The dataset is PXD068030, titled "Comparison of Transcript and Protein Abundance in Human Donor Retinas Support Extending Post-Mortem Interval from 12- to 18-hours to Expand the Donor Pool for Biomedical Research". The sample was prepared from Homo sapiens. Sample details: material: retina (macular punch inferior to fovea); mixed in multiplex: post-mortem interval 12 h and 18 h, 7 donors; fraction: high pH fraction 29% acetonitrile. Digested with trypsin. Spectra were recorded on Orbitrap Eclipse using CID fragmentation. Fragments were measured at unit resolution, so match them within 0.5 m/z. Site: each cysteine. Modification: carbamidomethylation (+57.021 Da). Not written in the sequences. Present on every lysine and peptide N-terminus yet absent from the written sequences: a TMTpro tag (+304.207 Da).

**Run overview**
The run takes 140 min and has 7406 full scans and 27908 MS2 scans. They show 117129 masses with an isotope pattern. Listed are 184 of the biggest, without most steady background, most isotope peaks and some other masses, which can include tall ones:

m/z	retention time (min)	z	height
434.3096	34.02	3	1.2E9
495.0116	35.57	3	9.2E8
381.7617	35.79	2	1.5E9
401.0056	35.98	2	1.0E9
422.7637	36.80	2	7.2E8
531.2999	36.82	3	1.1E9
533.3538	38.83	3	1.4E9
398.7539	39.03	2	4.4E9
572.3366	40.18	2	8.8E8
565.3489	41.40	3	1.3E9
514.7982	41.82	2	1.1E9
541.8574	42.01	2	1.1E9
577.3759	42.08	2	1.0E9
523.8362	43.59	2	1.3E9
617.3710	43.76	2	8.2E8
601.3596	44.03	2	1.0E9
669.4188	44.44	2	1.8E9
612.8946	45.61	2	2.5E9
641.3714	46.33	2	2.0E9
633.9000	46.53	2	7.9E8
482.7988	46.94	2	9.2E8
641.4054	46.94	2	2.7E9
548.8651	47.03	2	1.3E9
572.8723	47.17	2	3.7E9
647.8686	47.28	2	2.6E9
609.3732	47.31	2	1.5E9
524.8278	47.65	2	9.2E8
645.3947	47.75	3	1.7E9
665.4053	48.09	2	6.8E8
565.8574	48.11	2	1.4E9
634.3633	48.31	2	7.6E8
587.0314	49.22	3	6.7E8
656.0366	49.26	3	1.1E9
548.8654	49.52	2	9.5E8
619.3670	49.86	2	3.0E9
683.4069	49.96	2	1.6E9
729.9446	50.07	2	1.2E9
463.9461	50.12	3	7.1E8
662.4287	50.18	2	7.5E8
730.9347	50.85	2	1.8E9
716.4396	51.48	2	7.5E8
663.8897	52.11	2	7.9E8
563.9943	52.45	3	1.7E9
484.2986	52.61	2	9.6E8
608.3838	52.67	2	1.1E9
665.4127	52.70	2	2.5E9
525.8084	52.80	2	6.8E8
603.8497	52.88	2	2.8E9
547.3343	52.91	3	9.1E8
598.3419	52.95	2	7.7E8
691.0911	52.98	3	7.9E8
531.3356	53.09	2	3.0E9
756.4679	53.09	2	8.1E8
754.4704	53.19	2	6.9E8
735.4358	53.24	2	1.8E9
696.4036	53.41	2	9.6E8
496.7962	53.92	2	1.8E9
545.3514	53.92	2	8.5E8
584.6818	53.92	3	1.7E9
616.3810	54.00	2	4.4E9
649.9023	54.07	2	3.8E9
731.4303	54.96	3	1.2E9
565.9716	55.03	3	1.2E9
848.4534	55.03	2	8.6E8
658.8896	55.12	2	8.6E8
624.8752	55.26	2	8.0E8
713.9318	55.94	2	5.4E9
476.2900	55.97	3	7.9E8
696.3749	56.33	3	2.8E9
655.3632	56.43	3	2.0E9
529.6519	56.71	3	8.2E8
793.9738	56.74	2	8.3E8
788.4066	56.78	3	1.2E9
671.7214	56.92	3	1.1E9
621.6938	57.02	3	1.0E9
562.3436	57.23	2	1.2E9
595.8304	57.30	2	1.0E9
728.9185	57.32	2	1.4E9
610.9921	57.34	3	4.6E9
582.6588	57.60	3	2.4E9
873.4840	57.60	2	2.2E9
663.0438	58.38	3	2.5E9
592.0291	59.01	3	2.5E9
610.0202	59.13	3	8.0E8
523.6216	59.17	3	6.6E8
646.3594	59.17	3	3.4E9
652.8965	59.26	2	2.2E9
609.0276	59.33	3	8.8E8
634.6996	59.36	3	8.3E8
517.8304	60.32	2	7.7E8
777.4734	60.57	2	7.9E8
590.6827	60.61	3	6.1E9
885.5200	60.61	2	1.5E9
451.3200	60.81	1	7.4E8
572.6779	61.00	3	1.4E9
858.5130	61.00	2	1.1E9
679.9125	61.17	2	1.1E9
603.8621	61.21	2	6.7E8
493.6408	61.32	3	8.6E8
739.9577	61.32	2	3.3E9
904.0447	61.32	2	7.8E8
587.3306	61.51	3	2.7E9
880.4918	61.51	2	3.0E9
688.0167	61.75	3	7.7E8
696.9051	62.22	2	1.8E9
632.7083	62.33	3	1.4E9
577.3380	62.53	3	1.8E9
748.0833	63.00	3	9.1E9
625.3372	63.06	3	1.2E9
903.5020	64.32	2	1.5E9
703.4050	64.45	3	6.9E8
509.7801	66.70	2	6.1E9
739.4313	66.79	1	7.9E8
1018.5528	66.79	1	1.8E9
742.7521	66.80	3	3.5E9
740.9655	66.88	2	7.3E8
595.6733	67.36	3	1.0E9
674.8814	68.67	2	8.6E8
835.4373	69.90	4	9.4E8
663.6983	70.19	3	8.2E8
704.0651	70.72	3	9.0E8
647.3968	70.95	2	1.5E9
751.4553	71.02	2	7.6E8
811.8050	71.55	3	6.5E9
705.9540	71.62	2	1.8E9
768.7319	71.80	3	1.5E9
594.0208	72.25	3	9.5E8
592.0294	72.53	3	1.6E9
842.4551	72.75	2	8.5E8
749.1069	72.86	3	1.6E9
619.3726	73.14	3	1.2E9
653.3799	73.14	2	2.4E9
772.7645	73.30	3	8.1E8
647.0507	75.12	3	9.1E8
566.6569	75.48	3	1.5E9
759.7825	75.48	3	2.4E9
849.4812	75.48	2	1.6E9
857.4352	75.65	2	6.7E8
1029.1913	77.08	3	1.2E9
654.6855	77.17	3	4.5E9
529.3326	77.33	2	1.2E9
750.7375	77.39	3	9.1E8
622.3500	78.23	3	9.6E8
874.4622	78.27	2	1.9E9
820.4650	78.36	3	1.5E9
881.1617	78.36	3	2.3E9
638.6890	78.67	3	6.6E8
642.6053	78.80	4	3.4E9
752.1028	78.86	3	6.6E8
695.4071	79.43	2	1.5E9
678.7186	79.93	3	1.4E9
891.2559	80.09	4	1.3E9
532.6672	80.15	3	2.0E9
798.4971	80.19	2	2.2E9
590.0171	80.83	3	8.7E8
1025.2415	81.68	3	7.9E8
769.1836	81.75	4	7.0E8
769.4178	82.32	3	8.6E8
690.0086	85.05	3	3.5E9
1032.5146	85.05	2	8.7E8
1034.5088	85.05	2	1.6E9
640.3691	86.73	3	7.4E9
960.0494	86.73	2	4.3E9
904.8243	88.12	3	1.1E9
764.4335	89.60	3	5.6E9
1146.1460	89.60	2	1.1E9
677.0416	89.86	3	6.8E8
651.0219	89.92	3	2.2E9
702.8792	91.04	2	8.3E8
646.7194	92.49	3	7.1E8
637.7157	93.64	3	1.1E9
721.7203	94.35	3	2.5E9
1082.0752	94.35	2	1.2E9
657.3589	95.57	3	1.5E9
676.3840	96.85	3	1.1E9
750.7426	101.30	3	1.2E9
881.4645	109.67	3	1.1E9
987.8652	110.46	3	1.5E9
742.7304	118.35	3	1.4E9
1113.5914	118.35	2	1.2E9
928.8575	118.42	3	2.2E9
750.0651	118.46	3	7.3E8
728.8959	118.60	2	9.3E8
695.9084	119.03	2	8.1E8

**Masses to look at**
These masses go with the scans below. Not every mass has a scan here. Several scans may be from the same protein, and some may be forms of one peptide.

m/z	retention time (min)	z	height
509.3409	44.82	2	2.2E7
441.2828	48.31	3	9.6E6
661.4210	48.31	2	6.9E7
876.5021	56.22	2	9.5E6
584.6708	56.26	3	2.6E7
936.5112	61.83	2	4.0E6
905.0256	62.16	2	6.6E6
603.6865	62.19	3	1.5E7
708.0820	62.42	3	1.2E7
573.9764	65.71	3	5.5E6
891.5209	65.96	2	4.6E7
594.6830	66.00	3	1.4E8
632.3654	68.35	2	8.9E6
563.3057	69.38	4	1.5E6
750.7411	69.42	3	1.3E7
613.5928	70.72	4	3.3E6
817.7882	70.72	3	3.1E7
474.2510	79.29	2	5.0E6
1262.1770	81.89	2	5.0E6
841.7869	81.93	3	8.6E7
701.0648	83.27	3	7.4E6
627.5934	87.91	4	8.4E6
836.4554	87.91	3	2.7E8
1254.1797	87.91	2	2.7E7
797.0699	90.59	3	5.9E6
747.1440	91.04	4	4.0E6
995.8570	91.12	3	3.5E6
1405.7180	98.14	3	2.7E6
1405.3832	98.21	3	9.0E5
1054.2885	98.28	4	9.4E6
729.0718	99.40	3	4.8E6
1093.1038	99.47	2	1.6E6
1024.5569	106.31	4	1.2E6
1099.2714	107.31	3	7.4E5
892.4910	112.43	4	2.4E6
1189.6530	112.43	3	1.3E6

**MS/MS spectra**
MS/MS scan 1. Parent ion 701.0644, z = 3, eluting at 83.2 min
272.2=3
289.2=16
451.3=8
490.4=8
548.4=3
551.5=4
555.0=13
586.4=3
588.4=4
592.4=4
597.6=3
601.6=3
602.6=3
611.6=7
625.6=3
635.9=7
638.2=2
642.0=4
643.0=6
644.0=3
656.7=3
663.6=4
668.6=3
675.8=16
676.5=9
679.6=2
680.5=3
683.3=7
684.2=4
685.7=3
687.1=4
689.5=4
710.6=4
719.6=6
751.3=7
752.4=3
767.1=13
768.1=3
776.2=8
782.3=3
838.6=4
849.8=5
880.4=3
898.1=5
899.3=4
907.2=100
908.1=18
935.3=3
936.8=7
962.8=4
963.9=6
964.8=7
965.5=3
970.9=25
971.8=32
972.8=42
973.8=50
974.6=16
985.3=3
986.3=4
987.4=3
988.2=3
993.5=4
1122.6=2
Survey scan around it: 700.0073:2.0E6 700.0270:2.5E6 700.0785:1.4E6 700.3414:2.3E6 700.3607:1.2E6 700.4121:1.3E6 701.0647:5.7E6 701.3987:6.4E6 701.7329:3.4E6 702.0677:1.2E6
Matches:
  KLEEIESLFDNR: confident
Protein: Proton myo-inositol cotransporter (SLC2A13, Q96QE2)
Fragment assignments: y2+ = 289.2 | b4++ = 555.0 | b6++ = 675.8 | b7++ = 719.6 | y6+ = 751.3 | y6+ 13C = 752.4 | b8-H2O++ = 767.1 | y7+ = 880.4 | b10++ = 907.2 | y8+ = 993.5 | y9+ = 1122.6

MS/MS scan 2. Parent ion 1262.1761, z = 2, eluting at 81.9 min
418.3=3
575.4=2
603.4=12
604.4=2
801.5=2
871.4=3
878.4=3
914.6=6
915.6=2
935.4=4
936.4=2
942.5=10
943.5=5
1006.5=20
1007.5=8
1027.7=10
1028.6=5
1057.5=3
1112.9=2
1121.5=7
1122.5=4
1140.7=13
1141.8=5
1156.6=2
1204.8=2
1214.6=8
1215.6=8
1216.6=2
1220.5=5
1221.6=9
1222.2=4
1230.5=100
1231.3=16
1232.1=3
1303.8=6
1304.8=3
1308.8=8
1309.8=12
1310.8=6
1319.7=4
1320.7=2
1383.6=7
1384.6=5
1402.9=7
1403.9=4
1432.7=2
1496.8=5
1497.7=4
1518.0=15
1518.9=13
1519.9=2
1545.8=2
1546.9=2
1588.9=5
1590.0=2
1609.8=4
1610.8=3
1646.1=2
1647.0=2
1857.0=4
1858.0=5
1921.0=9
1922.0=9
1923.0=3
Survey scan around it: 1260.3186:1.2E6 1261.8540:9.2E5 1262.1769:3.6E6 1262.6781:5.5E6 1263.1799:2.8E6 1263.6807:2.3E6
Matches:
  IGQPTLLLYVDAGPETM[+15.9949]TQR: confident
Protein: Adenylate kinase isoenzyme 1 (AK1, P00568)
Fragment assignments: b1+ = 418.3 | a3+ = 575.4 | b3+ = 603.4 | b3+ 13C = 604.4 | b5+ = 801.5 | y7+ = 878.4 | b6+ = 914.6 | b6+ 13C = 915.6 | y8+ = 935.4 | y8+ 13C = 936.4 | y9+ = 1006.5 | y9+ 13C = 1007.5 | b7+ = 1027.7 | b7+ 13C = 1028.6 | a8+ = 1112.9 | y10+ = 1121.5 | y10+ 13C = 1122.5 | b8+ = 1140.7 | b8+ 13C = 1141.8 | y11+ = 1220.5 | b9+ = 1303.8 | b9+ 13C = 1304.8 | y12+ = 1383.6 | y12+ 13C = 1384.6 | b10+ = 1402.9 | b10+ 13C = 1403.9 | y13+ = 1496.8 | y13+ 13C = 1497.7 | b11+ = 1518.0 | b11+ 13C = 1518.9 | b12+ = 1588.9 | b12+ 13C = 1590.0 | y14+ = 1609.8 | y14+ 13C = 1610.8 | b13+ = 1646.1 | b13+ 13C = 1647.0 | y17+ = 1921.0 | y17+ 13C = 1922.0

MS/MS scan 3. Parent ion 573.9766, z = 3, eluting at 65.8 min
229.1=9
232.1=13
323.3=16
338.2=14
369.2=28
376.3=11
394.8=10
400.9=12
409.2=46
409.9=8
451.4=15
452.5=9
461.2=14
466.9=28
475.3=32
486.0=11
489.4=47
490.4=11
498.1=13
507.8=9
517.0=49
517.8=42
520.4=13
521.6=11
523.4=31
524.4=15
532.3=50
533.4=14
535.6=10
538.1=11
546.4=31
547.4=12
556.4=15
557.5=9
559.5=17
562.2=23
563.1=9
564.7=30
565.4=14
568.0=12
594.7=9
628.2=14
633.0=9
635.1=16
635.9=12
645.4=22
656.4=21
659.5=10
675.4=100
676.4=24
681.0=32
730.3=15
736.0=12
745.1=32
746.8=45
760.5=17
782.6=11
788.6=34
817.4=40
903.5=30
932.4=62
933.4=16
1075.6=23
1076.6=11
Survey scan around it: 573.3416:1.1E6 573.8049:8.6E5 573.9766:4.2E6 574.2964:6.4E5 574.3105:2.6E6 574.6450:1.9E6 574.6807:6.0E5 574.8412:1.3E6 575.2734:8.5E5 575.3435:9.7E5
Matches:
  ALWLDGDLYHGR: confident
Protein: Oxidation resistance protein 1 (OXR1, Q8N573)
Fragment assignments: y2+ = 232.1 | y5++ = 323.3 | y3+ = 369.2 | b1+ = 376.3 | y7++ = 409.2 | y8++ = 466.9 | b2+ = 489.4 | b2+ 13C = 490.4 | y9++ = 523.4 | y4+ = 532.3 | y4+ 13C = 533.4 | p-H2O+++ = 568.0 | y5+ = 645.4 | b3+ = 675.4 | b10-H2O++ = 736.0 | b10++ = 745.1 | y6+ or a4+ = 760.5 | b4+ = 788.6 | y7+ = 817.4 | b5+ = 903.5 | y8+ = 932.4 | y8+ 13C = 933.4 | b7+ = 1075.6 | b7+ 13C = 1076.6

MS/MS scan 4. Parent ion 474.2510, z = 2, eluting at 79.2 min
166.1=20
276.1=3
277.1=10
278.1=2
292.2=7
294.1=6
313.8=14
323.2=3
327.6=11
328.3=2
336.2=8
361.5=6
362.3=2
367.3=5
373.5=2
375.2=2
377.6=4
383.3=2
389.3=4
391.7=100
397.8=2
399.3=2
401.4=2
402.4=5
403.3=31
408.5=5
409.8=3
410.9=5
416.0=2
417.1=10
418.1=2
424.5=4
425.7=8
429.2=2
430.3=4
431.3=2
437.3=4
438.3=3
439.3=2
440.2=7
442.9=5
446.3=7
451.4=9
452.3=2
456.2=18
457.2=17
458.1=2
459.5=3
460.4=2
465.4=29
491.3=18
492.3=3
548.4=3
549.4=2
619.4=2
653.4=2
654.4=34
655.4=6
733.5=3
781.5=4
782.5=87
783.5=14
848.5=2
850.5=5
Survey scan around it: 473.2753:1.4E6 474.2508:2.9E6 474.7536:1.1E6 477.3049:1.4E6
Matches: no confident match

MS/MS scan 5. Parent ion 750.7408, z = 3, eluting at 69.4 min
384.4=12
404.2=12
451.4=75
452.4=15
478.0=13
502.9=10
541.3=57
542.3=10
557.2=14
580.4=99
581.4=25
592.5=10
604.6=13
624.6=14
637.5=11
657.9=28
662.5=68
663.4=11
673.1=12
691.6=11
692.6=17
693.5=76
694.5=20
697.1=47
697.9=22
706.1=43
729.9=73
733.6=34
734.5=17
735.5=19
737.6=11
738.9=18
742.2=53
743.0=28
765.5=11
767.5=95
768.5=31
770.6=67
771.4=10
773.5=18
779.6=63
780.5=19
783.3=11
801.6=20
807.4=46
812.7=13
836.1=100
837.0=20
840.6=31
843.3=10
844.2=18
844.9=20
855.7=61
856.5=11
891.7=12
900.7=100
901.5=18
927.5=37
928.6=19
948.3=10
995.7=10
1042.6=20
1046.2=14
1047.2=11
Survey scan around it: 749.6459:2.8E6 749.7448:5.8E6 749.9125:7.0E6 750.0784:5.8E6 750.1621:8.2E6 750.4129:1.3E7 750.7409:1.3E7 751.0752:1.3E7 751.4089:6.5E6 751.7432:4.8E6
Matches:
  VHPEPGTWDSFLEK: confident
Protein: Sulfotransferase 1A1 (SULT1A1, P50225)
Fragment assignments: b4++ = 384.4 | y1+ = 451.4 | y1+ 13C = 452.4 | b2+ = 541.3 | b2+ 13C = 542.3 | y2+ = 580.4 | y2+ 13C = 581.4 | b9++ = 662.5 | y3+ = 693.5 | y3+ 13C = 694.5 | b10++ = 706.1 | y10++ = 742.2 | b4+ = 767.5 | b4+ 13C = 768.5 | b11-H2O++ = 770.6 | b11++ = 779.6 | y11++ = 807.4 | b12++ = 836.1 | y4+ = 840.6 | y12++ = 855.7 | b13-H2O++ = 891.7 | b13++ = 900.7 | y5+ = 927.5 | y5+ 13C = 928.6 | y6+ = 1042.6

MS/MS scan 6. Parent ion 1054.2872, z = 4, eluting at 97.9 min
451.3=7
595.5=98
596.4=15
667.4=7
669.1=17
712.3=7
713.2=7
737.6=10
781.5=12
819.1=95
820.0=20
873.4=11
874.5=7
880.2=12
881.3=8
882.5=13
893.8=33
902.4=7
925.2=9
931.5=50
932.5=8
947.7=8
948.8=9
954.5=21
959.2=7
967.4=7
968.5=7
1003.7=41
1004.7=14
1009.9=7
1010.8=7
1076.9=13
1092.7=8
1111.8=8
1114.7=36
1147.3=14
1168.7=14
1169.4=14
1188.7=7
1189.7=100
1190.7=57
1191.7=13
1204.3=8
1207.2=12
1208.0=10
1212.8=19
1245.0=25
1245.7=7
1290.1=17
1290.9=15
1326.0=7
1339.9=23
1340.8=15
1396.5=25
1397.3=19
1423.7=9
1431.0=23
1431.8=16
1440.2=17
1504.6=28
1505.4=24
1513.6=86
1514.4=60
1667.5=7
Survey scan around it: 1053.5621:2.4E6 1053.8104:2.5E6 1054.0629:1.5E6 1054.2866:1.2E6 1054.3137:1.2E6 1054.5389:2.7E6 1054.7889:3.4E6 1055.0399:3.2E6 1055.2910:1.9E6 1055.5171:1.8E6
Matches:
  YLHLLDGNENYPCLVDADGDVISFPPITNSEK: probable
Protein: Leucine-rich repeat-containing protein 47 (LRRC47, Q8N1G4)
Fragment assignments: y1+ = 451.3 | y8++ = 595.5 | y3+ = 667.4 | y9++ = 669.1 | y10++ = 712.3 | b10++ = 737.6 | y4+ = 781.5 | b11++ = 819.1 | y5+ = 882.5 | b13++ = 947.7 | y7+ = 1092.7 | y8+ = 1189.7 | y8+ 13C = 1190.7 | b18++ = 1204.3 | b8-H2O+ = 1212.8 | b20++ or y21++ = 1290.1 | b21++ = 1339.9 | b22++ = 1396.5 | y10+ = 1423.7 | b23-H2O++ or b23-NH3++ = 1431.0 | b23++ = 1440.2 | b24++ = 1513.6

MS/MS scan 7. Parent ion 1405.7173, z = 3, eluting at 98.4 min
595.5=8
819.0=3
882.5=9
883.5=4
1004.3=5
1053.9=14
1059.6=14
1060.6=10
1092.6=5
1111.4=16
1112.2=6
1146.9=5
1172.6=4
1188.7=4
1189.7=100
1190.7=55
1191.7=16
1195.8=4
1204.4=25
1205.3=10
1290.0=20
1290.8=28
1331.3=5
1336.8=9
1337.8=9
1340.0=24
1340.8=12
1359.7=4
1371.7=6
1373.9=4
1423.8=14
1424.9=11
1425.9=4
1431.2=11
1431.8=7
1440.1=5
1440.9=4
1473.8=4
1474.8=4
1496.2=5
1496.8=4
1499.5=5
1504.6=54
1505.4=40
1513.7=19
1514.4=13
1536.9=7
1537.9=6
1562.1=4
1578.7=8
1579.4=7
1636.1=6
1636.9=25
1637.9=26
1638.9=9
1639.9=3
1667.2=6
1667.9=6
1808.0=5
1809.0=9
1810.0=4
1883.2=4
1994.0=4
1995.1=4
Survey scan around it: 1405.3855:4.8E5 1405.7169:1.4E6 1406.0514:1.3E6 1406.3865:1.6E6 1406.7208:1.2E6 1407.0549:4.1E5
Relative to scan 6, the neutral mass is about 1.01 Da heavier. Shared peaks include scan 6's b21++, b23++, b24++, y5+, y7+, y8+, y8++ and y10+.
Matches:
  YLHLLDGNEN[+0.9840]YPCLVDADGDVISFPPITNSEK: possible
  YLHLLDGN[+0.9840]ENYPCLVDADGDVISFPPITNSEK: unlikely
Protein: Leucine-rich repeat-containing protein 47 (LRRC47, Q8N1G4)
Fragment assignments (first sequence): y8++ = 595.5 | y5+ = 882.5 | y5+ 13C = 883.5 | b15++ = 1053.9 | b6+ = 1059.6 | b6+ 13C = 1060.6 | y7+ = 1092.6 | b16++ = 1111.4 | y8-NH3+ = 1172.6 | y8+ = 1189.7 | y8+ 13C = 1190.7 | b18-H2O++ = 1195.8 | b18++ = 1204.4 | y21++ = 1290.0 | b20++ = 1290.8 | b21-H2O++ = 1331.3 | y9+ = 1336.8 | y9+ 13C = 1337.8 | b21++ = 1340.0 | b9+ = 1359.7 | y10+ = 1423.8 | y10+ 13C = 1424.9 | b23-H2O++ = 1431.2 | b23++ = 1440.1 | b10+ = 1474.8 | b24-H2O++ = 1504.6 | b24++ = 1513.7 | y11+ = 1536.9 | y11+ 13C = 1537.9 | y26++ = 1578.7 | y14+ = 1808.0 | y30-H2O++ = 1809.0 | b31++ = 1883.2 | y16+ = 1994.0 | y16+ 13C = 1995.1

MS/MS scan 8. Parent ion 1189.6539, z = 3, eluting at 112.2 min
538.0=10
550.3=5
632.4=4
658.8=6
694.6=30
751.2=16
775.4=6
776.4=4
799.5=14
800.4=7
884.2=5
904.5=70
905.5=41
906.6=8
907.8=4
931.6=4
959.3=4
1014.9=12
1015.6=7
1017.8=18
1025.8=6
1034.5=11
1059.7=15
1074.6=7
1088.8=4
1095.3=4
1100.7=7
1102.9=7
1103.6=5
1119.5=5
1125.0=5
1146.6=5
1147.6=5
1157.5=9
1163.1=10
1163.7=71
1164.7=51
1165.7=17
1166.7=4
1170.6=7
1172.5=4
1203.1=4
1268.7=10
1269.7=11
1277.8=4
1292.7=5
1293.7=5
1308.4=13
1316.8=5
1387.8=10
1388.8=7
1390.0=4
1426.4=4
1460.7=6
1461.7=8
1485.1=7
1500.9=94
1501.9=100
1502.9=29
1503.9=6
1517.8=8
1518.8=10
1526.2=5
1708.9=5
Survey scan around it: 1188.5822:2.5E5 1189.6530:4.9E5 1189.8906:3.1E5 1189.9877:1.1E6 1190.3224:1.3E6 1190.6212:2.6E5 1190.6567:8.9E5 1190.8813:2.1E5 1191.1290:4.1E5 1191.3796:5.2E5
Matches:
  VLDLSGNALEALPPGQGLGPAEPPGLPQLQSLN: probable
Protein: Leucine-rich repeat-containing protein 47 (LRRC47, Q8N1G4)
Fragment assignments: b8++ = 538.0 | b3+ = 632.4 | b11++ = 694.6 | b12++ = 751.2 | y7+ = 799.5 | y7+ 13C = 800.4 | b16-H2O++ = 931.6 | b18++ = 1025.8 | b8+ = 1074.6 | b20++ = 1102.9 | y11-NH3+ = 1146.6 | y11-NH3+ 13C = 1147.6 | y11+ = 1163.7 | y11+ 13C = 1164.7 | b9-NH3+ = 1170.6 | y12+ = 1292.7 | b10+ = 1316.8 | b11+ = 1387.8 | b11+ 13C = 1388.8 | y14+ = 1460.7 | b12+ = 1500.9 | b12+ 13C = 1501.9 | y15+ = 1517.8 | b32-H2O++ = 1708.9

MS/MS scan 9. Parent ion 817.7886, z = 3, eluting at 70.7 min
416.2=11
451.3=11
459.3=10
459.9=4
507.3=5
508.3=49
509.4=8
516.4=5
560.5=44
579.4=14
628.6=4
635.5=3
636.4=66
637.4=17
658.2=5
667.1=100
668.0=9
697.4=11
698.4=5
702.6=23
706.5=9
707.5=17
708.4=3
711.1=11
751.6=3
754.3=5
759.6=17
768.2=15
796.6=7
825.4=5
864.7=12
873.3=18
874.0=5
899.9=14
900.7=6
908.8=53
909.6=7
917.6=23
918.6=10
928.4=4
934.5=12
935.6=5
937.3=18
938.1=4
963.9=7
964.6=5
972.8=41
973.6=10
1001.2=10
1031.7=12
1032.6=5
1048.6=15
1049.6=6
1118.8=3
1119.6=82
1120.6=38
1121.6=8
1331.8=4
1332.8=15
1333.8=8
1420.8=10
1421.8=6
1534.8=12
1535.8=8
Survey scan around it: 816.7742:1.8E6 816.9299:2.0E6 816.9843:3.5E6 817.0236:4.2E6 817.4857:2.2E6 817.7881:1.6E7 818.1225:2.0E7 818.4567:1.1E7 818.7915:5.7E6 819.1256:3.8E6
Matches:
  SQSVDINAPGFNPLAGAGK: confident
Protein: Oxidation resistance protein 1 (OXR1, Q8N573)
Fragment assignments: y1+ = 451.3 | y7++ = 459.3 | y2+ = 508.3 | y2+ 13C = 509.4 | y8++ = 516.4 | b8++ = 560.5 | y3+ = 579.4 | b10-H2O++ = 628.6 | y4+ = 636.4 | y11++ = 667.1 | y12++ = 702.6 | b4+ = 706.5 | y5+ = 707.5 | y5+ 13C = 708.4 | b11++ = 711.1 | y13++ = 759.6 | b12++ = 768.2 | y15-H2O++ or b14-NH3++ = 864.7 | b14++ or y15++ = 873.3 | b15++ = 908.8 | y7+ = 917.6 | y7+ 13C = 918.6 | b6+ = 934.5 | b6+ 13C = 935.6 | b16++ = 937.3 | b17++ = 972.8 | b18++ = 1001.2 | y8+ = 1031.7 | y8+ 13C = 1032.6 | b7+ = 1048.6 | b7+ 13C = 1049.6 | b8+ = 1119.6 | b8+ 13C = 1120.6 | y11+ = 1332.8 | y11+ 13C = 1333.8 | b11+ = 1420.8 | b11+ 13C = 1421.8 | b12+ = 1534.8 | b12+ 13C = 1535.8

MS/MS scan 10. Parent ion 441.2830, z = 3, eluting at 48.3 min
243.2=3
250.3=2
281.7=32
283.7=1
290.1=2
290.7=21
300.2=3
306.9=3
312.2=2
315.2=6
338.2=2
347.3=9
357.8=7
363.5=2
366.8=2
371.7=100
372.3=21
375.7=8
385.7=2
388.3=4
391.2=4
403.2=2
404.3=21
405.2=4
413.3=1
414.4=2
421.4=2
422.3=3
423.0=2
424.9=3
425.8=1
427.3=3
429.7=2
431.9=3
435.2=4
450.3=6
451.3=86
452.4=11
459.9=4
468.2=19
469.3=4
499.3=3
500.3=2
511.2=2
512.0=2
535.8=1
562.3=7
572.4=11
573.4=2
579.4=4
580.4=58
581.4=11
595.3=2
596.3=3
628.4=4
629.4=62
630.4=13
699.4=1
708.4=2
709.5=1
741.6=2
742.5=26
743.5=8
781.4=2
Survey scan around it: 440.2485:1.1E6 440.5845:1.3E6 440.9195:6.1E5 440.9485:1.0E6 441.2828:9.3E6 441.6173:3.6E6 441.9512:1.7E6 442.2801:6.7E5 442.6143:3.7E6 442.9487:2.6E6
Matches:
  VPAGLEK: confident
Protein: D-dopachrome decarboxylase (DDT, P30046) (or a close relative)
Fragment assignments: y2++ = 290.7 | b4++ = 315.2 | y3++ = 347.3 | b5++ = 371.7 | y4++ = 375.7 | b1+ = 404.3 | b1+ 13C = 405.2 | y1+ = 451.3 | y1+ 13C = 452.4 | y6++ = 459.9 | y2-H2O+ = 562.3 | b3+ = 572.4 | b3+ 13C = 573.4 | y2+ = 580.4 | y2+ 13C = 581.4 | b4+ = 629.4 | b4+ 13C = 630.4 | b5+ = 742.5 | b5+ 13C = 743.5

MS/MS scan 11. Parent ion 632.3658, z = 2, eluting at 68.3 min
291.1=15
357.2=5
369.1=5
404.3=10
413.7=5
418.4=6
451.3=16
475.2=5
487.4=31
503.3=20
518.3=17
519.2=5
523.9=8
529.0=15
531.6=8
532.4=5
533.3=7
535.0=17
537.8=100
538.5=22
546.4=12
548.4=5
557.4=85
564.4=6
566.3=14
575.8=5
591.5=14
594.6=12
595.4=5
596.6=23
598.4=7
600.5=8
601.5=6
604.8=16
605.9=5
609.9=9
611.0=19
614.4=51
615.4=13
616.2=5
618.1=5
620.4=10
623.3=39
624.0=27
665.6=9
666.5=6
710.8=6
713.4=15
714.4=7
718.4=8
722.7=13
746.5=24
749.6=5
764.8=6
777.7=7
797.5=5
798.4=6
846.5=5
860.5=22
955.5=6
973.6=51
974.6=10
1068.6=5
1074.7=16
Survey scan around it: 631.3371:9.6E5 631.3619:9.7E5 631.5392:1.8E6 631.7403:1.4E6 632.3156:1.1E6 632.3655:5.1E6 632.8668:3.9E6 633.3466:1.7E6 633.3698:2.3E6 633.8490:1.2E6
Matches:
  LQSLNLTGN: confident
Protein: Leucine-rich repeat-containing protein 47 (LRRC47, Q8N1G4)
Fragment assignments: y3+ = 291.1 | y4+ = 404.3 | b1+ = 418.4 | y5+ = 518.3 | y5+ 13C = 519.2 | b2+ = 546.4 | p-H2O++ = 623.3 | b4+ = 746.5 | y8+ = 846.5 | b5+ = 860.5 | b6-H2O+ = 955.5 | b6+ = 973.6 | b6+ 13C = 974.6 | b7+ = 1074.7

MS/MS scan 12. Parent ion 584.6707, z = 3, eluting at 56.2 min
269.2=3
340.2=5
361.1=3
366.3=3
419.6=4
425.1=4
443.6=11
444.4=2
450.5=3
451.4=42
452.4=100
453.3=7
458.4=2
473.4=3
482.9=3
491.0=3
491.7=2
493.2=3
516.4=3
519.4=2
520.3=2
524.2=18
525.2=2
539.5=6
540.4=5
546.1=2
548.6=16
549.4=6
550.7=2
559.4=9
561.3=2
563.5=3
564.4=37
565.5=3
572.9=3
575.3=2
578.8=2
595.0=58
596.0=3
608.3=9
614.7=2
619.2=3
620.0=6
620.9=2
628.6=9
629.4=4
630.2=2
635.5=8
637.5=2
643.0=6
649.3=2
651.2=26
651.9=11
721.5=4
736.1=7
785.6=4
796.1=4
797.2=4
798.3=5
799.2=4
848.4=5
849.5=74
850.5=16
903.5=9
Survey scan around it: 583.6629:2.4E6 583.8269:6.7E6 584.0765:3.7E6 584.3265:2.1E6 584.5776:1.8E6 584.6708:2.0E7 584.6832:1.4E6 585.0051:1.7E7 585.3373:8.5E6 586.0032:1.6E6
Matches:
  GMDLQPGNALK: confident
Protein: Leucine-rich repeat-containing protein 47 (LRRC47, Q8N1G4)
Fragment assignments: y1+ = 451.4 | y6++ = 452.4 | y7++ = 516.4 | b8++ = 559.4 | y2+ = 564.4 | y2+ 13C = 565.5 | y8++ = 572.9 | b9++ = 595.0 | b3+ = 608.3 | y3+ = 635.5 | b10++ = 651.2 | b4+ = 721.5 | b5+ = 849.5 | b5+ 13C = 850.5 | y6+ = 903.5

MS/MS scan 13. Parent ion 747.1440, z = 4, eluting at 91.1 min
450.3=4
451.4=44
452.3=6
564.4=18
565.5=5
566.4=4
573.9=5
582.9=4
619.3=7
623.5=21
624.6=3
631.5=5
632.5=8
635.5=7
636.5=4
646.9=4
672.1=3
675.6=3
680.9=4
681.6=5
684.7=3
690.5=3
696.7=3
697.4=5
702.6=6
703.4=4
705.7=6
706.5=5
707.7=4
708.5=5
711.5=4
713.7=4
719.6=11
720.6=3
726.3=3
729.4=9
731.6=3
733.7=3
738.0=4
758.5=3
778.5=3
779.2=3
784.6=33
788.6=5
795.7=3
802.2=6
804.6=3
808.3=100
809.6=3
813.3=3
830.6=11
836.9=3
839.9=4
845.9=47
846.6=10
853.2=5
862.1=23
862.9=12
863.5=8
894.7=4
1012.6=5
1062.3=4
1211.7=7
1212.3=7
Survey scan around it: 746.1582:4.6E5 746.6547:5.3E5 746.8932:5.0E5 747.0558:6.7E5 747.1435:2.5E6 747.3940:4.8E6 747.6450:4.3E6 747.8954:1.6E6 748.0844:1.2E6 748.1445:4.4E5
Matches:
  VN[+0.9840]AEGSVDSVFSQVCTHLDALK: probable
Protein: Adenylate kinase isoenzyme 1 (AK1, P00568)
Fragment assignments: y1+ = 451.4 | y1+ 13C = 452.3 | y2+ = 564.4 | y2+ 13C = 565.5 | b10++ = 632.5 | y3+ = 635.5 | b4+ = 719.6 | b4+ 13C = 720.6 | y11++ = 788.6 | y5-NH3+ = 846.6 | y12++ = 862.1 | y5+ = 863.5 | y15++ = 1012.6 | b20++ = 1211.7

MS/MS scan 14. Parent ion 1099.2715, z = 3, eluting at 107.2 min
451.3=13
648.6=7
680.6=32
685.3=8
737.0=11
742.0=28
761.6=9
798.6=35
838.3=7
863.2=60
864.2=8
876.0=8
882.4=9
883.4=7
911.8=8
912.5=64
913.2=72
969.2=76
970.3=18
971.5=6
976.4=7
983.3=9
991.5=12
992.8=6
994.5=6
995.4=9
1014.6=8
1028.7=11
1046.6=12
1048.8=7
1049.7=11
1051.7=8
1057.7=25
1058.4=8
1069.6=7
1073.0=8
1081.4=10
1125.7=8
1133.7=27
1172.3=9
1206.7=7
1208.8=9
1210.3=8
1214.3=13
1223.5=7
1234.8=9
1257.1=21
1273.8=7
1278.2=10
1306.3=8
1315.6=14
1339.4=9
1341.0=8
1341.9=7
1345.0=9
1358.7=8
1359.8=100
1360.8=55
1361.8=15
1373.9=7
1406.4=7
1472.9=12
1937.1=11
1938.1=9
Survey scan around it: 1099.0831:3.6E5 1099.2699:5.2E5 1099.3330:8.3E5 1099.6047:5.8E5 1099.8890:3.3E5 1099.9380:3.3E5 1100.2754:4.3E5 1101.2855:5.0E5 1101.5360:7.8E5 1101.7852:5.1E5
Matches:
  DFPDVISGAYIIEVIPDTPAEAGGLK: probable
Protein: Serine protease HTRA1 (HTRA1, Q92743)
Fragment assignments: y1+ = 451.3 | y11++ = 680.6 | y12++ = 737.0 | b11++ = 742.0 | b12++ = 798.6 | b13++ = 863.2 | b14++ = 912.5 | b15++ = 969.2 | b6+ = 991.5 | y8-H2O+ = 1028.7 | y8+ = 1046.6 | y18++ = 1081.4 | b18++ = 1125.7 | b9+ = 1206.7 | y11+ = 1359.8 | y11+ 13C = 1360.8 | y12+ = 1472.9 | b15+ = 1937.1 | b15+ 13C = 1938.1

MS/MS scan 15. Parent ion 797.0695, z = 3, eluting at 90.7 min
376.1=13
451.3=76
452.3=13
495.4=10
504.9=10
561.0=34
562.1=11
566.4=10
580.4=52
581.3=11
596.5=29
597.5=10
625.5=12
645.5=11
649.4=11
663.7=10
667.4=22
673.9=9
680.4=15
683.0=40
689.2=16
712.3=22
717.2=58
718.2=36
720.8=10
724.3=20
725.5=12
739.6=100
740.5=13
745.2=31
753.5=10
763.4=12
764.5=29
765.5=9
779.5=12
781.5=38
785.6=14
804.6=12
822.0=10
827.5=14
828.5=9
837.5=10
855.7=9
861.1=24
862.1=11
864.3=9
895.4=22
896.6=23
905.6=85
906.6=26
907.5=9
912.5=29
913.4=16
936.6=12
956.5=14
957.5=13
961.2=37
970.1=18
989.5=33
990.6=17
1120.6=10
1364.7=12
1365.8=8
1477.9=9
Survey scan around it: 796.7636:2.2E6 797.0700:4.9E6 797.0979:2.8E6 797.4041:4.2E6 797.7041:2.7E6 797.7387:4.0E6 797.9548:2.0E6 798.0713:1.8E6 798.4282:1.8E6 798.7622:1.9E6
Matches:
  SYYTGIMEDIMNSEK: confident
Protein: Protein FAM91A1 (FAM91A1, Q658Y4)
Fragment assignments: y1+ = 451.3 | y1+ 13C = 452.3 | b7++ = 561.0 | y2+ = 580.4 | y2+ 13C = 581.3 | b8++ = 625.5 | y3-H2O+ = 649.4 | y3+ = 667.4 | b9-H2O++ = 673.9 | b9++ = 683.0 | b10++ = 739.6 | y4-H2O+ = 763.4 | y4-NH3+ = 764.5 | y4-NH3+ 13C = 765.5 | y4+ = 781.5 | y5-NH3+ = 895.4 | b13-H2O++ = 896.6 | b13++ = 905.6 | y5+ = 912.5 | y5+ 13C = 913.4 | b14-H2O++ = 961.2 | b14++ = 970.1 | b6+ = 989.5 | b6+ 13C = 990.6 | b7+ = 1120.6 | b9+ = 1364.7 | b9+ 13C = 1365.8 | b10+ = 1477.9

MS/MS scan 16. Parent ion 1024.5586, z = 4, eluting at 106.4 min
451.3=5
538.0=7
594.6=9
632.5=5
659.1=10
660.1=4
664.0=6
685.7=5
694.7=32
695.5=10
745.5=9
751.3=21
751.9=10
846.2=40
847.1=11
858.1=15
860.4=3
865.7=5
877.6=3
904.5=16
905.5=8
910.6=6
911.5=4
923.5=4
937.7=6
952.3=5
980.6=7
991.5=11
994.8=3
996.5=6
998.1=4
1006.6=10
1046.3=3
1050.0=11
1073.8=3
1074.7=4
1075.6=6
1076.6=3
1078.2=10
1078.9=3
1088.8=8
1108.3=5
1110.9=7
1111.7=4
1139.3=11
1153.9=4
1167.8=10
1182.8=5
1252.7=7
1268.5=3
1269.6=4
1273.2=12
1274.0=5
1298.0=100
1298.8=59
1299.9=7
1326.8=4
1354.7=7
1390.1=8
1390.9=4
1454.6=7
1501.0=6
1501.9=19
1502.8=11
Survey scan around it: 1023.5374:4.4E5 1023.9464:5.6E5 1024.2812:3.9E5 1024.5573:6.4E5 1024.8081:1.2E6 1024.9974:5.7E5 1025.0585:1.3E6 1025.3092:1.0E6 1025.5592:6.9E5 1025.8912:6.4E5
Matches:
  VLDLSGN[+0.9840]ALEALPPGQGLGPAEPPGLPQLQSLNLSGNR: likely
Protein: Leucine-rich repeat-containing protein 47 (LRRC47, Q8N1G4), if the peptide is right
Fragment assignments: b3+ = 632.5 | y12++ = 664.0 | b11++ = 694.7 | b4+ = 745.5 | y16++ = 846.2 | y8+ = 860.4 | y17++ = 910.6 | y19++ = 994.8 | b8+ = 1075.6 | b8+ 13C = 1076.6 | y22++ = 1108.3 | y26++ = 1298.0 | y12+ = 1326.8 | y28++ = 1390.1 | b12+ = 1501.9 | b12+ 13C = 1502.8

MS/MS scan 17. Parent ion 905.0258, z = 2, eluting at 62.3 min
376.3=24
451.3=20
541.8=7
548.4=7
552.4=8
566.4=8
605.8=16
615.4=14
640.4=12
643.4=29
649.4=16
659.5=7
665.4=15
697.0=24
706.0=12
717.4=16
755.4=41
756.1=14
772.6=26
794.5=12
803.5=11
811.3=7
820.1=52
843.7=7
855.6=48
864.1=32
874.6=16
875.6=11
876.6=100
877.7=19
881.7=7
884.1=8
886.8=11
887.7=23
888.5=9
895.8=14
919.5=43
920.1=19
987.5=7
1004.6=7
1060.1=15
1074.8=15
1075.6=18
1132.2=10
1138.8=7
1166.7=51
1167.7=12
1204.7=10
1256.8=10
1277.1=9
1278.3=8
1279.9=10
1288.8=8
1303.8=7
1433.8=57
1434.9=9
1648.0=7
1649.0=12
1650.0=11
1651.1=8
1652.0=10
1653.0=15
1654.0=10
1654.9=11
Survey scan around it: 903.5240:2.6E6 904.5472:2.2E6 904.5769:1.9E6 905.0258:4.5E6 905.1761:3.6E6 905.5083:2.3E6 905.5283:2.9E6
Matches:
  APGIPSGMETLK: confident
Protein: Sulfotransferase 1A1 (SULT1A1, P50225)
Fragment assignments: b1+ = 376.3 | y1+ = 451.3 | a4+ = 615.4 | y9++ = 640.4 | b4+ = 643.4 | y3+ = 665.4 | y11++ = 717.4 | y4+ = 794.5 | a8+ = 987.5 | y8+ = 1166.7 | y8+ 13C = 1167.7 | y9+ = 1279.9 | y11+ = 1433.8 | y11+ 13C = 1434.9

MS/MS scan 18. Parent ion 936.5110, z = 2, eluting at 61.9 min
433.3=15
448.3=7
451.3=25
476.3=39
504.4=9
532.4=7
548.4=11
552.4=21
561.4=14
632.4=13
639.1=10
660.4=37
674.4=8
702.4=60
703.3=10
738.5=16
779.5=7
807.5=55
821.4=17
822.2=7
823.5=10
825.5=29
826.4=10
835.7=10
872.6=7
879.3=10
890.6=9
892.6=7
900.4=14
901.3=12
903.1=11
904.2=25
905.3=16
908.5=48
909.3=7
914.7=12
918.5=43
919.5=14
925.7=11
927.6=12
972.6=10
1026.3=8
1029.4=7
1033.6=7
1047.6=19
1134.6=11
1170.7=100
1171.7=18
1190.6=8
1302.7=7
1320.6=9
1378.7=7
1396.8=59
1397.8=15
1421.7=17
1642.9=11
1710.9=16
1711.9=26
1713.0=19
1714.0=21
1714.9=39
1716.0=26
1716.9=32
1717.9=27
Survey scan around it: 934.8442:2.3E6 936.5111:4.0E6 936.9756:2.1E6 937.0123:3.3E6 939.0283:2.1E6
Matches:
  GNPEPTFSWTK: confident
Protein: Neural cell adhesion molecule L1-like protein (CHL1, O00533)
Fragment assignments: y1-H2O+ = 433.3 | a2+ = 448.3 | y1+ = 451.3 | b2+ = 476.3 | y2+ = 552.4 | a4+ = 674.4 | b4+ = 702.4 | b4+ 13C = 703.3 | y3+ = 738.5 | y4-H2O+ = 807.5 | y4+ = 825.5 | y4+ 13C = 826.4 | a6+ = 872.6 | b6+ = 900.4 | p-H2O++ = 927.6 | y5+ = 972.6 | b7-H2O+ = 1029.4 | b7+ = 1047.6 | b8+ = 1134.6 | y7+ = 1170.7 | y7+ 13C = 1171.7 | b9-H2O+ = 1302.7 | b9+ = 1320.6 | y9-H2O+ = 1378.7 | y9+ = 1396.8 | y9+ 13C = 1397.8 | b10+ = 1421.7

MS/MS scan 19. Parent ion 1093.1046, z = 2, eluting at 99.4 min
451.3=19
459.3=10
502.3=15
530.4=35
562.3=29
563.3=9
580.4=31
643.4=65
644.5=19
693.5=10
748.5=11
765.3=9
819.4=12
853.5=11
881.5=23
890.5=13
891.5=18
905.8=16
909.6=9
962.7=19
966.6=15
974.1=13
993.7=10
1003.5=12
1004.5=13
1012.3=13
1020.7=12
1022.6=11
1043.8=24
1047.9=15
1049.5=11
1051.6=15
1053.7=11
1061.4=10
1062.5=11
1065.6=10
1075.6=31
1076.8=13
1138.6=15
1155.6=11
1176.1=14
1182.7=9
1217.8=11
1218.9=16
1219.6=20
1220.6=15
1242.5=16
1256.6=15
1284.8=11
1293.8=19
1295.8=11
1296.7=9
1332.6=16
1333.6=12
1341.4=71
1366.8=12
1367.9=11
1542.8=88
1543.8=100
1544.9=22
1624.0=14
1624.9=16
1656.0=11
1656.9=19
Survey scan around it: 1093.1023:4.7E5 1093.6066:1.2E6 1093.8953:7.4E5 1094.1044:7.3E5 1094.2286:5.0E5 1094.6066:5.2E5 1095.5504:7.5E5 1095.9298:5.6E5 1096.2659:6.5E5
Matches:
  PGALPLLSELAAADNCLR: confident
Protein: Leucine-rich repeat-containing protein 47 (LRRC47, Q8N1G4)
Fragment assignments: b2+ = 459.3 | a3+ or y9++ = 502.3 | b3+ = 530.4 | y4+ = 562.3 | y4+ 13C = 563.3 | b4+ = 643.4 | b4+ 13C = 644.5 | y6+ = 748.5 | y7+ = 819.4 | b6+ = 853.5 | y8+ = 890.5 | b7+ = 966.6 | y9+ = 1003.5 | b8+ = 1053.7 | b9+ = 1182.7 | y11+ = 1219.6 | y11+ 13C = 1220.6 | b10+ = 1295.8 | b10+ 13C = 1296.7 | y12+ = 1332.6 | y12+ 13C = 1333.6 | b11+ = 1366.8 | b11+ 13C = 1367.9 | y14+ = 1542.8 | y14+ 13C = 1543.8 | b14+ = 1624.0 | b14+ 13C = 1624.9 | y15+ = 1656.0

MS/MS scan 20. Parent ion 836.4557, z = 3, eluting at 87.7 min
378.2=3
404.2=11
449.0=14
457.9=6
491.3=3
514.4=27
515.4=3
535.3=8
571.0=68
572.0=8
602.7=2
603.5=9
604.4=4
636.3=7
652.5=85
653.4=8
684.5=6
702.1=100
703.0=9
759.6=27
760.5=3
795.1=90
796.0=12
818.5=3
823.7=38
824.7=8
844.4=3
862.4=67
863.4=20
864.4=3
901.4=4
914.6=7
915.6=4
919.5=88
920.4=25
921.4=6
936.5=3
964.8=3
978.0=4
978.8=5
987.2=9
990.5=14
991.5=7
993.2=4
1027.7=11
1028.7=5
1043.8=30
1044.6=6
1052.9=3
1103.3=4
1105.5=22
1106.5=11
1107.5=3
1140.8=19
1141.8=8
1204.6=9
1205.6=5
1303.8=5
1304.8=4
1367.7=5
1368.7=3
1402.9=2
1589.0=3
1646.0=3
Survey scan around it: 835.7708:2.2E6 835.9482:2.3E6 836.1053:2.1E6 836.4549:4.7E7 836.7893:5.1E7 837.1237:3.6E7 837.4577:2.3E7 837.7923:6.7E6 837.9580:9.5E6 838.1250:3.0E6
Relative to scan 2, this peptide measures about 15.99 Da lighter. Recurring here: scan 2's b3+, b6+, b7+, b8+, b9+, b10+, b12+ and b13+. Shifted by that mass: that scan's y7+ to 862.4, y8+ to 919.5, y9+ to 990.5, y10+ to 1105.5, y11+ to 1204.6.
Matches:
  IGQPTLLLYVDAGPETMTQR: confident
Protein: Adenylate kinase isoenzyme 1 (AK1, P00568)
Fragment assignments: y3+ = 404.2 | b7++ = 514.4 | y4+ = 535.3 | b8++ = 571.0 | y11++ = 602.7 | b3+ = 603.5 | b3+ 13C = 604.4 | y5+ = 636.3 | b9++ = 652.5 | y12++ = 684.5 | b10++ = 702.1 | b11++ = 759.6 | b12++ = 795.1 | b13++ = 823.7 | y7-H2O+ = 844.4 | y7+ = 862.4 | y7+ 13C = 863.4 | y8-H2O+ = 901.4 | b6+ = 914.6 | b6+ 13C = 915.6 | y8+ = 919.5 | y8+ 13C = 920.4 | b15++ = 936.5 | b16++ = 987.2 | y9+ = 990.5 | y9+ 13C = 991.5 | b7+ = 1027.7 | b7+ 13C = 1028.7 | b17-H2O++ = 1043.8 | b18++ = 1103.3 | y10+ = 1105.5 | y10+ 13C = 1106.5 | b8+ = 1140.8 | b8+ 13C = 1141.8 | y11+ = 1204.6 | y11+ 13C = 1205.6 | b9+ = 1303.8 | b9+ 13C = 1304.8 | y12+ = 1367.7 | y12+ 13C = 1368.7 | b10+ = 1402.9 | b12+ = 1589.0 | b13+ = 1646.0

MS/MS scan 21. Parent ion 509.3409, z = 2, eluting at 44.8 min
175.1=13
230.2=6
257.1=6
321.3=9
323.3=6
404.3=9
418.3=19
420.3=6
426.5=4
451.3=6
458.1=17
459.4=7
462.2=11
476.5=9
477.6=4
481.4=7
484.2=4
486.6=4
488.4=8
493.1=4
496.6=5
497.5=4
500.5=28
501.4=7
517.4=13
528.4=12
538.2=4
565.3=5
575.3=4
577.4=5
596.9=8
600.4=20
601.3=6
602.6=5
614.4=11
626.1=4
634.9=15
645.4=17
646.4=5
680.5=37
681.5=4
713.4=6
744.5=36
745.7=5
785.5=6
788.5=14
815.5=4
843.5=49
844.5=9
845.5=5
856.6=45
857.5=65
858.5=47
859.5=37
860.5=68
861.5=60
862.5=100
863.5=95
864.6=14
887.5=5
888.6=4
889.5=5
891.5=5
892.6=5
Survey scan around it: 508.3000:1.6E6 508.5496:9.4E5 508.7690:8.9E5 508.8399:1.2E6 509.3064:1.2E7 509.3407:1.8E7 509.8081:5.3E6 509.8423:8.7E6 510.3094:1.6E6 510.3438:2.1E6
Matches:
  IVGAVVR: likely
Protein: Leucine-rich repeat-containing protein 47 (LRRC47, Q8N1G4), if the peptide is right
Fragment assignments: y1+ = 175.1 | y2-NH3+ = 257.1 | b1+ = 418.3 | p-H2O++ = 500.5 | b2+ = 517.4 | y6+ = 600.4 | y6+ 13C = 601.3 | b4+ = 645.4 | b4+ 13C = 646.4 | b5+ = 744.5 | b5+ 13C = 745.7 | b6+ = 843.5 | b6+ 13C = 844.5

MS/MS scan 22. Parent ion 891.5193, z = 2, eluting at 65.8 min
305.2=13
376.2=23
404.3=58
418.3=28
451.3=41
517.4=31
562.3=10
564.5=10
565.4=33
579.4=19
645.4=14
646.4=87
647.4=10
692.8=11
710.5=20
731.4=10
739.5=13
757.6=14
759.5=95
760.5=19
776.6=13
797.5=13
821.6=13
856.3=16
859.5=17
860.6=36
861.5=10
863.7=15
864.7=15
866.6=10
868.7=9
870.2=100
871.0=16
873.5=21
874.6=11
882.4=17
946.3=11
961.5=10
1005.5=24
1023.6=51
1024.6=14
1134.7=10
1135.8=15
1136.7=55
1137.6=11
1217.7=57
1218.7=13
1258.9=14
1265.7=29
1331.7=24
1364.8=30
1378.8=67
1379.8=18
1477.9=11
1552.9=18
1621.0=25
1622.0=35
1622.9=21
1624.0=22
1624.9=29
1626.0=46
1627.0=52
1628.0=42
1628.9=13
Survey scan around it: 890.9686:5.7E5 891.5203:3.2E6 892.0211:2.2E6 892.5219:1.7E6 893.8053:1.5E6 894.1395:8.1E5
Matches:
  VLELEPSMQK: confident
Protein: Aryl-hydrocarbon-interacting protein-like 1 (AIPL1, Q9NZN9)
Fragment assignments: a1+ = 376.2 | b1+ = 404.3 | y1+ = 451.3 | b2+ = 517.4 | y2-NH3+ = 562.3 | y2+ = 579.4 | b3+ = 646.4 | b3+ 13C = 647.4 | y3+ = 710.5 | b4+ = 759.5 | b4+ 13C = 760.5 | y4+ = 797.5 | p-H2O++ = 882.4 | y6-H2O+ = 1005.5 | y6+ = 1023.6 | y6+ 13C = 1024.6 | y7+ = 1136.7 | y7+ 13C = 1137.6 | y8+ = 1265.7 | b9+ = 1331.7 | y9+ = 1378.8 | y9+ 13C = 1379.8

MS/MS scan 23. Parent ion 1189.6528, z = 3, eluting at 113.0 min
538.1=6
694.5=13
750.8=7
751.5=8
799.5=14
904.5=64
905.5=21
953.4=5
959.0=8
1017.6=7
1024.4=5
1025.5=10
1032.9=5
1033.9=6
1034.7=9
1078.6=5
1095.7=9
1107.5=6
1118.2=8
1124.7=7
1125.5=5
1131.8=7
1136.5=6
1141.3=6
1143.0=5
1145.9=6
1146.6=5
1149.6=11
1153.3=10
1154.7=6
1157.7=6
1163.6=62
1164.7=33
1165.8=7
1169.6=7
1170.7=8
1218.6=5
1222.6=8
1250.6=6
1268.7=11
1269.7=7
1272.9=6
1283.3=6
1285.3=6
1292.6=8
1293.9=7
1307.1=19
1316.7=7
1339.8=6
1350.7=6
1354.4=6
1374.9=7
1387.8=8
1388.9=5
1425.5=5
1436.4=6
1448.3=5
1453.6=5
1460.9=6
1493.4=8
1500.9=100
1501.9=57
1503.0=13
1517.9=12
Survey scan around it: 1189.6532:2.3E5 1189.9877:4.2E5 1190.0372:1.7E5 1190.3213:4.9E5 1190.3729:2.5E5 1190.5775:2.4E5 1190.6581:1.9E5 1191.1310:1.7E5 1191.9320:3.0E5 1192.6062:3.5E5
Same precursor as scan 8. Shared peaks include scan 8's b11++, b12+, b18++, y7+, y11+, y12+, y14+ and y15+.
Matches:
  VLDLSGNALEALPPGQGLGPAEPPGLPQLQSLN: probable
Protein: Leucine-rich repeat-containing protein 47 (LRRC47, Q8N1G4)
Fragment assignments: b11++ = 694.5 | y7+ = 799.5 | b18++ = 1025.5 | y11-NH3+ = 1146.6 | y11+ = 1163.6 | y11+ 13C = 1164.7 | b9-H2O+ = 1169.6 | b9-NH3+ = 1170.7 | y12+ = 1292.6 | b10+ = 1316.7 | b11+ = 1387.8 | b11+ 13C = 1388.9 | y14+ = 1460.9 | b12+ = 1500.9 | b12+ 13C = 1501.9 | y15+ = 1517.9

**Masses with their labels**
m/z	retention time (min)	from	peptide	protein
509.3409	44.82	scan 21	IVGAVVR (uncertain)	LRRC47, if the peptide is right
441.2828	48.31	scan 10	VPAGLEK	DDT (or a close relative)
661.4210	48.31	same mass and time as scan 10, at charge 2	VPAGLEK	DDT (or a close relative)
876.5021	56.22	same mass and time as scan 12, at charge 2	GMDLQPGNALK	LRRC47
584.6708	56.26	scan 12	GMDLQPGNALK	LRRC47
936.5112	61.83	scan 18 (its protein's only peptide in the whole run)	GNPEPTFSWTK	CHL1 (rests on one peptide)
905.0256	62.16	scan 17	APGIPSGMETLK	SULT1A1
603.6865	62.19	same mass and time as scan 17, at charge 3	APGIPSGMETLK	SULT1A1
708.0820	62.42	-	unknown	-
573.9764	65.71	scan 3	ALWLDGDLYHGR	OXR1
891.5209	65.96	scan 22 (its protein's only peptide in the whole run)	VLELEPSMQK	AIPL1 (rests on one peptide)
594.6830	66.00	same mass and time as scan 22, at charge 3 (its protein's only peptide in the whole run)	VLELEPSMQK	AIPL1 (rests on one peptide)
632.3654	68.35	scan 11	LQSLNLTGN	LRRC47
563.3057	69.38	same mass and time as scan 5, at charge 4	VHPEPGTWDSFLEK	SULT1A1
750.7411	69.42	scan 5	VHPEPGTWDSFLEK	SULT1A1
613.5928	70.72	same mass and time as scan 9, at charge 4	SQSVDINAPGFNPLAGAGK	OXR1
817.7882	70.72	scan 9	SQSVDINAPGFNPLAGAGK	OXR1
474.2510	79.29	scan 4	unknown	-
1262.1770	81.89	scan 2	IGQPTLLLYVDAGPETM[+15.9949]TQR	AK1
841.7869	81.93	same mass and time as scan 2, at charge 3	IGQPTLLLYVDAGPETM[+15.9949]TQR	AK1
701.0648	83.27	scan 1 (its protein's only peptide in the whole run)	KLEEIESLFDNR	SLC2A13 (rests on one peptide)
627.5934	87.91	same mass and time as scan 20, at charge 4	IGQPTLLLYVDAGPETMTQR	AK1
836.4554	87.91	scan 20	IGQPTLLLYVDAGPETMTQR	AK1
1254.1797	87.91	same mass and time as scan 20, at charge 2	IGQPTLLLYVDAGPETMTQR	AK1
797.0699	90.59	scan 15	SYYTGIMEDIMNSEK	FAM91A1
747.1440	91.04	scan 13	VN[+0.9840]AEGSVDSVFSQVCTHLDALK	AK1
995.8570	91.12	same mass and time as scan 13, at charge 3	VN[+0.9840]AEGSVDSVFSQVCTHLDALK	AK1
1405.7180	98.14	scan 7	YLHLLDGNEN[+0.9840]YPCLVDADGDVISFPPITNSEK (uncertain)	LRRC47
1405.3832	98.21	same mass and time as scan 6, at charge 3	YLHLLDGNENYPCLVDADGDVISFPPITNSEK	LRRC47
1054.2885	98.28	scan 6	YLHLLDGNENYPCLVDADGDVISFPPITNSEK	LRRC47
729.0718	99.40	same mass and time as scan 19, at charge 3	PGALPLLSELAAADNCLR	LRRC47
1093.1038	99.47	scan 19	PGALPLLSELAAADNCLR	LRRC47
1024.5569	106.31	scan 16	VLDLSGN[+0.9840]ALEALPPGQGLGPAEPPGLPQLQSLNLSGNR (uncertain)	LRRC47, if the peptide is right
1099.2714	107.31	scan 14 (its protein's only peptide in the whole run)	DFPDVISGAYIIEVIPDTPAEAGGLK	HTRA1 (rests on one peptide)
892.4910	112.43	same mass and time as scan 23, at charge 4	VLDLSGNALEALPPGQGLGPAEPPGLPQLQSLN	LRRC47
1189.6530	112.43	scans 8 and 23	VLDLSGNALEALPPGQGLGPAEPPGLPQLQSLN	LRRC47

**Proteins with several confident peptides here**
- Scans 2, 13 and 20: 2 peptides of Adenylate kinase isoenzyme 1 (AK1, P00568). These scans cover residues 109-128 and 173-194 of its 194 residues.
- Scans 3 and 9: 2 peptides of Oxidation resistance protein 1 (OXR1, Q8N573). These scans cover residues 14-32 and 834-845 of its 874 residues.
- Scans 5 and 17: 2 peptides of Sulfotransferase 1A1 (SULT1A1, P50225). These scans cover residues 86-97 and 148-161 of its 295 residues.
- Scans 6, 7, 8, 11, 12, 19 and 23: 5 peptides of Leucine-rich repeat-containing protein 47 (LRRC47, Q8N1G4). These scans cover residues 103-135, 155-163, 175-192, 343-353 and 438-469 of its 583 residues. Scans 16 and 21 may belong here too.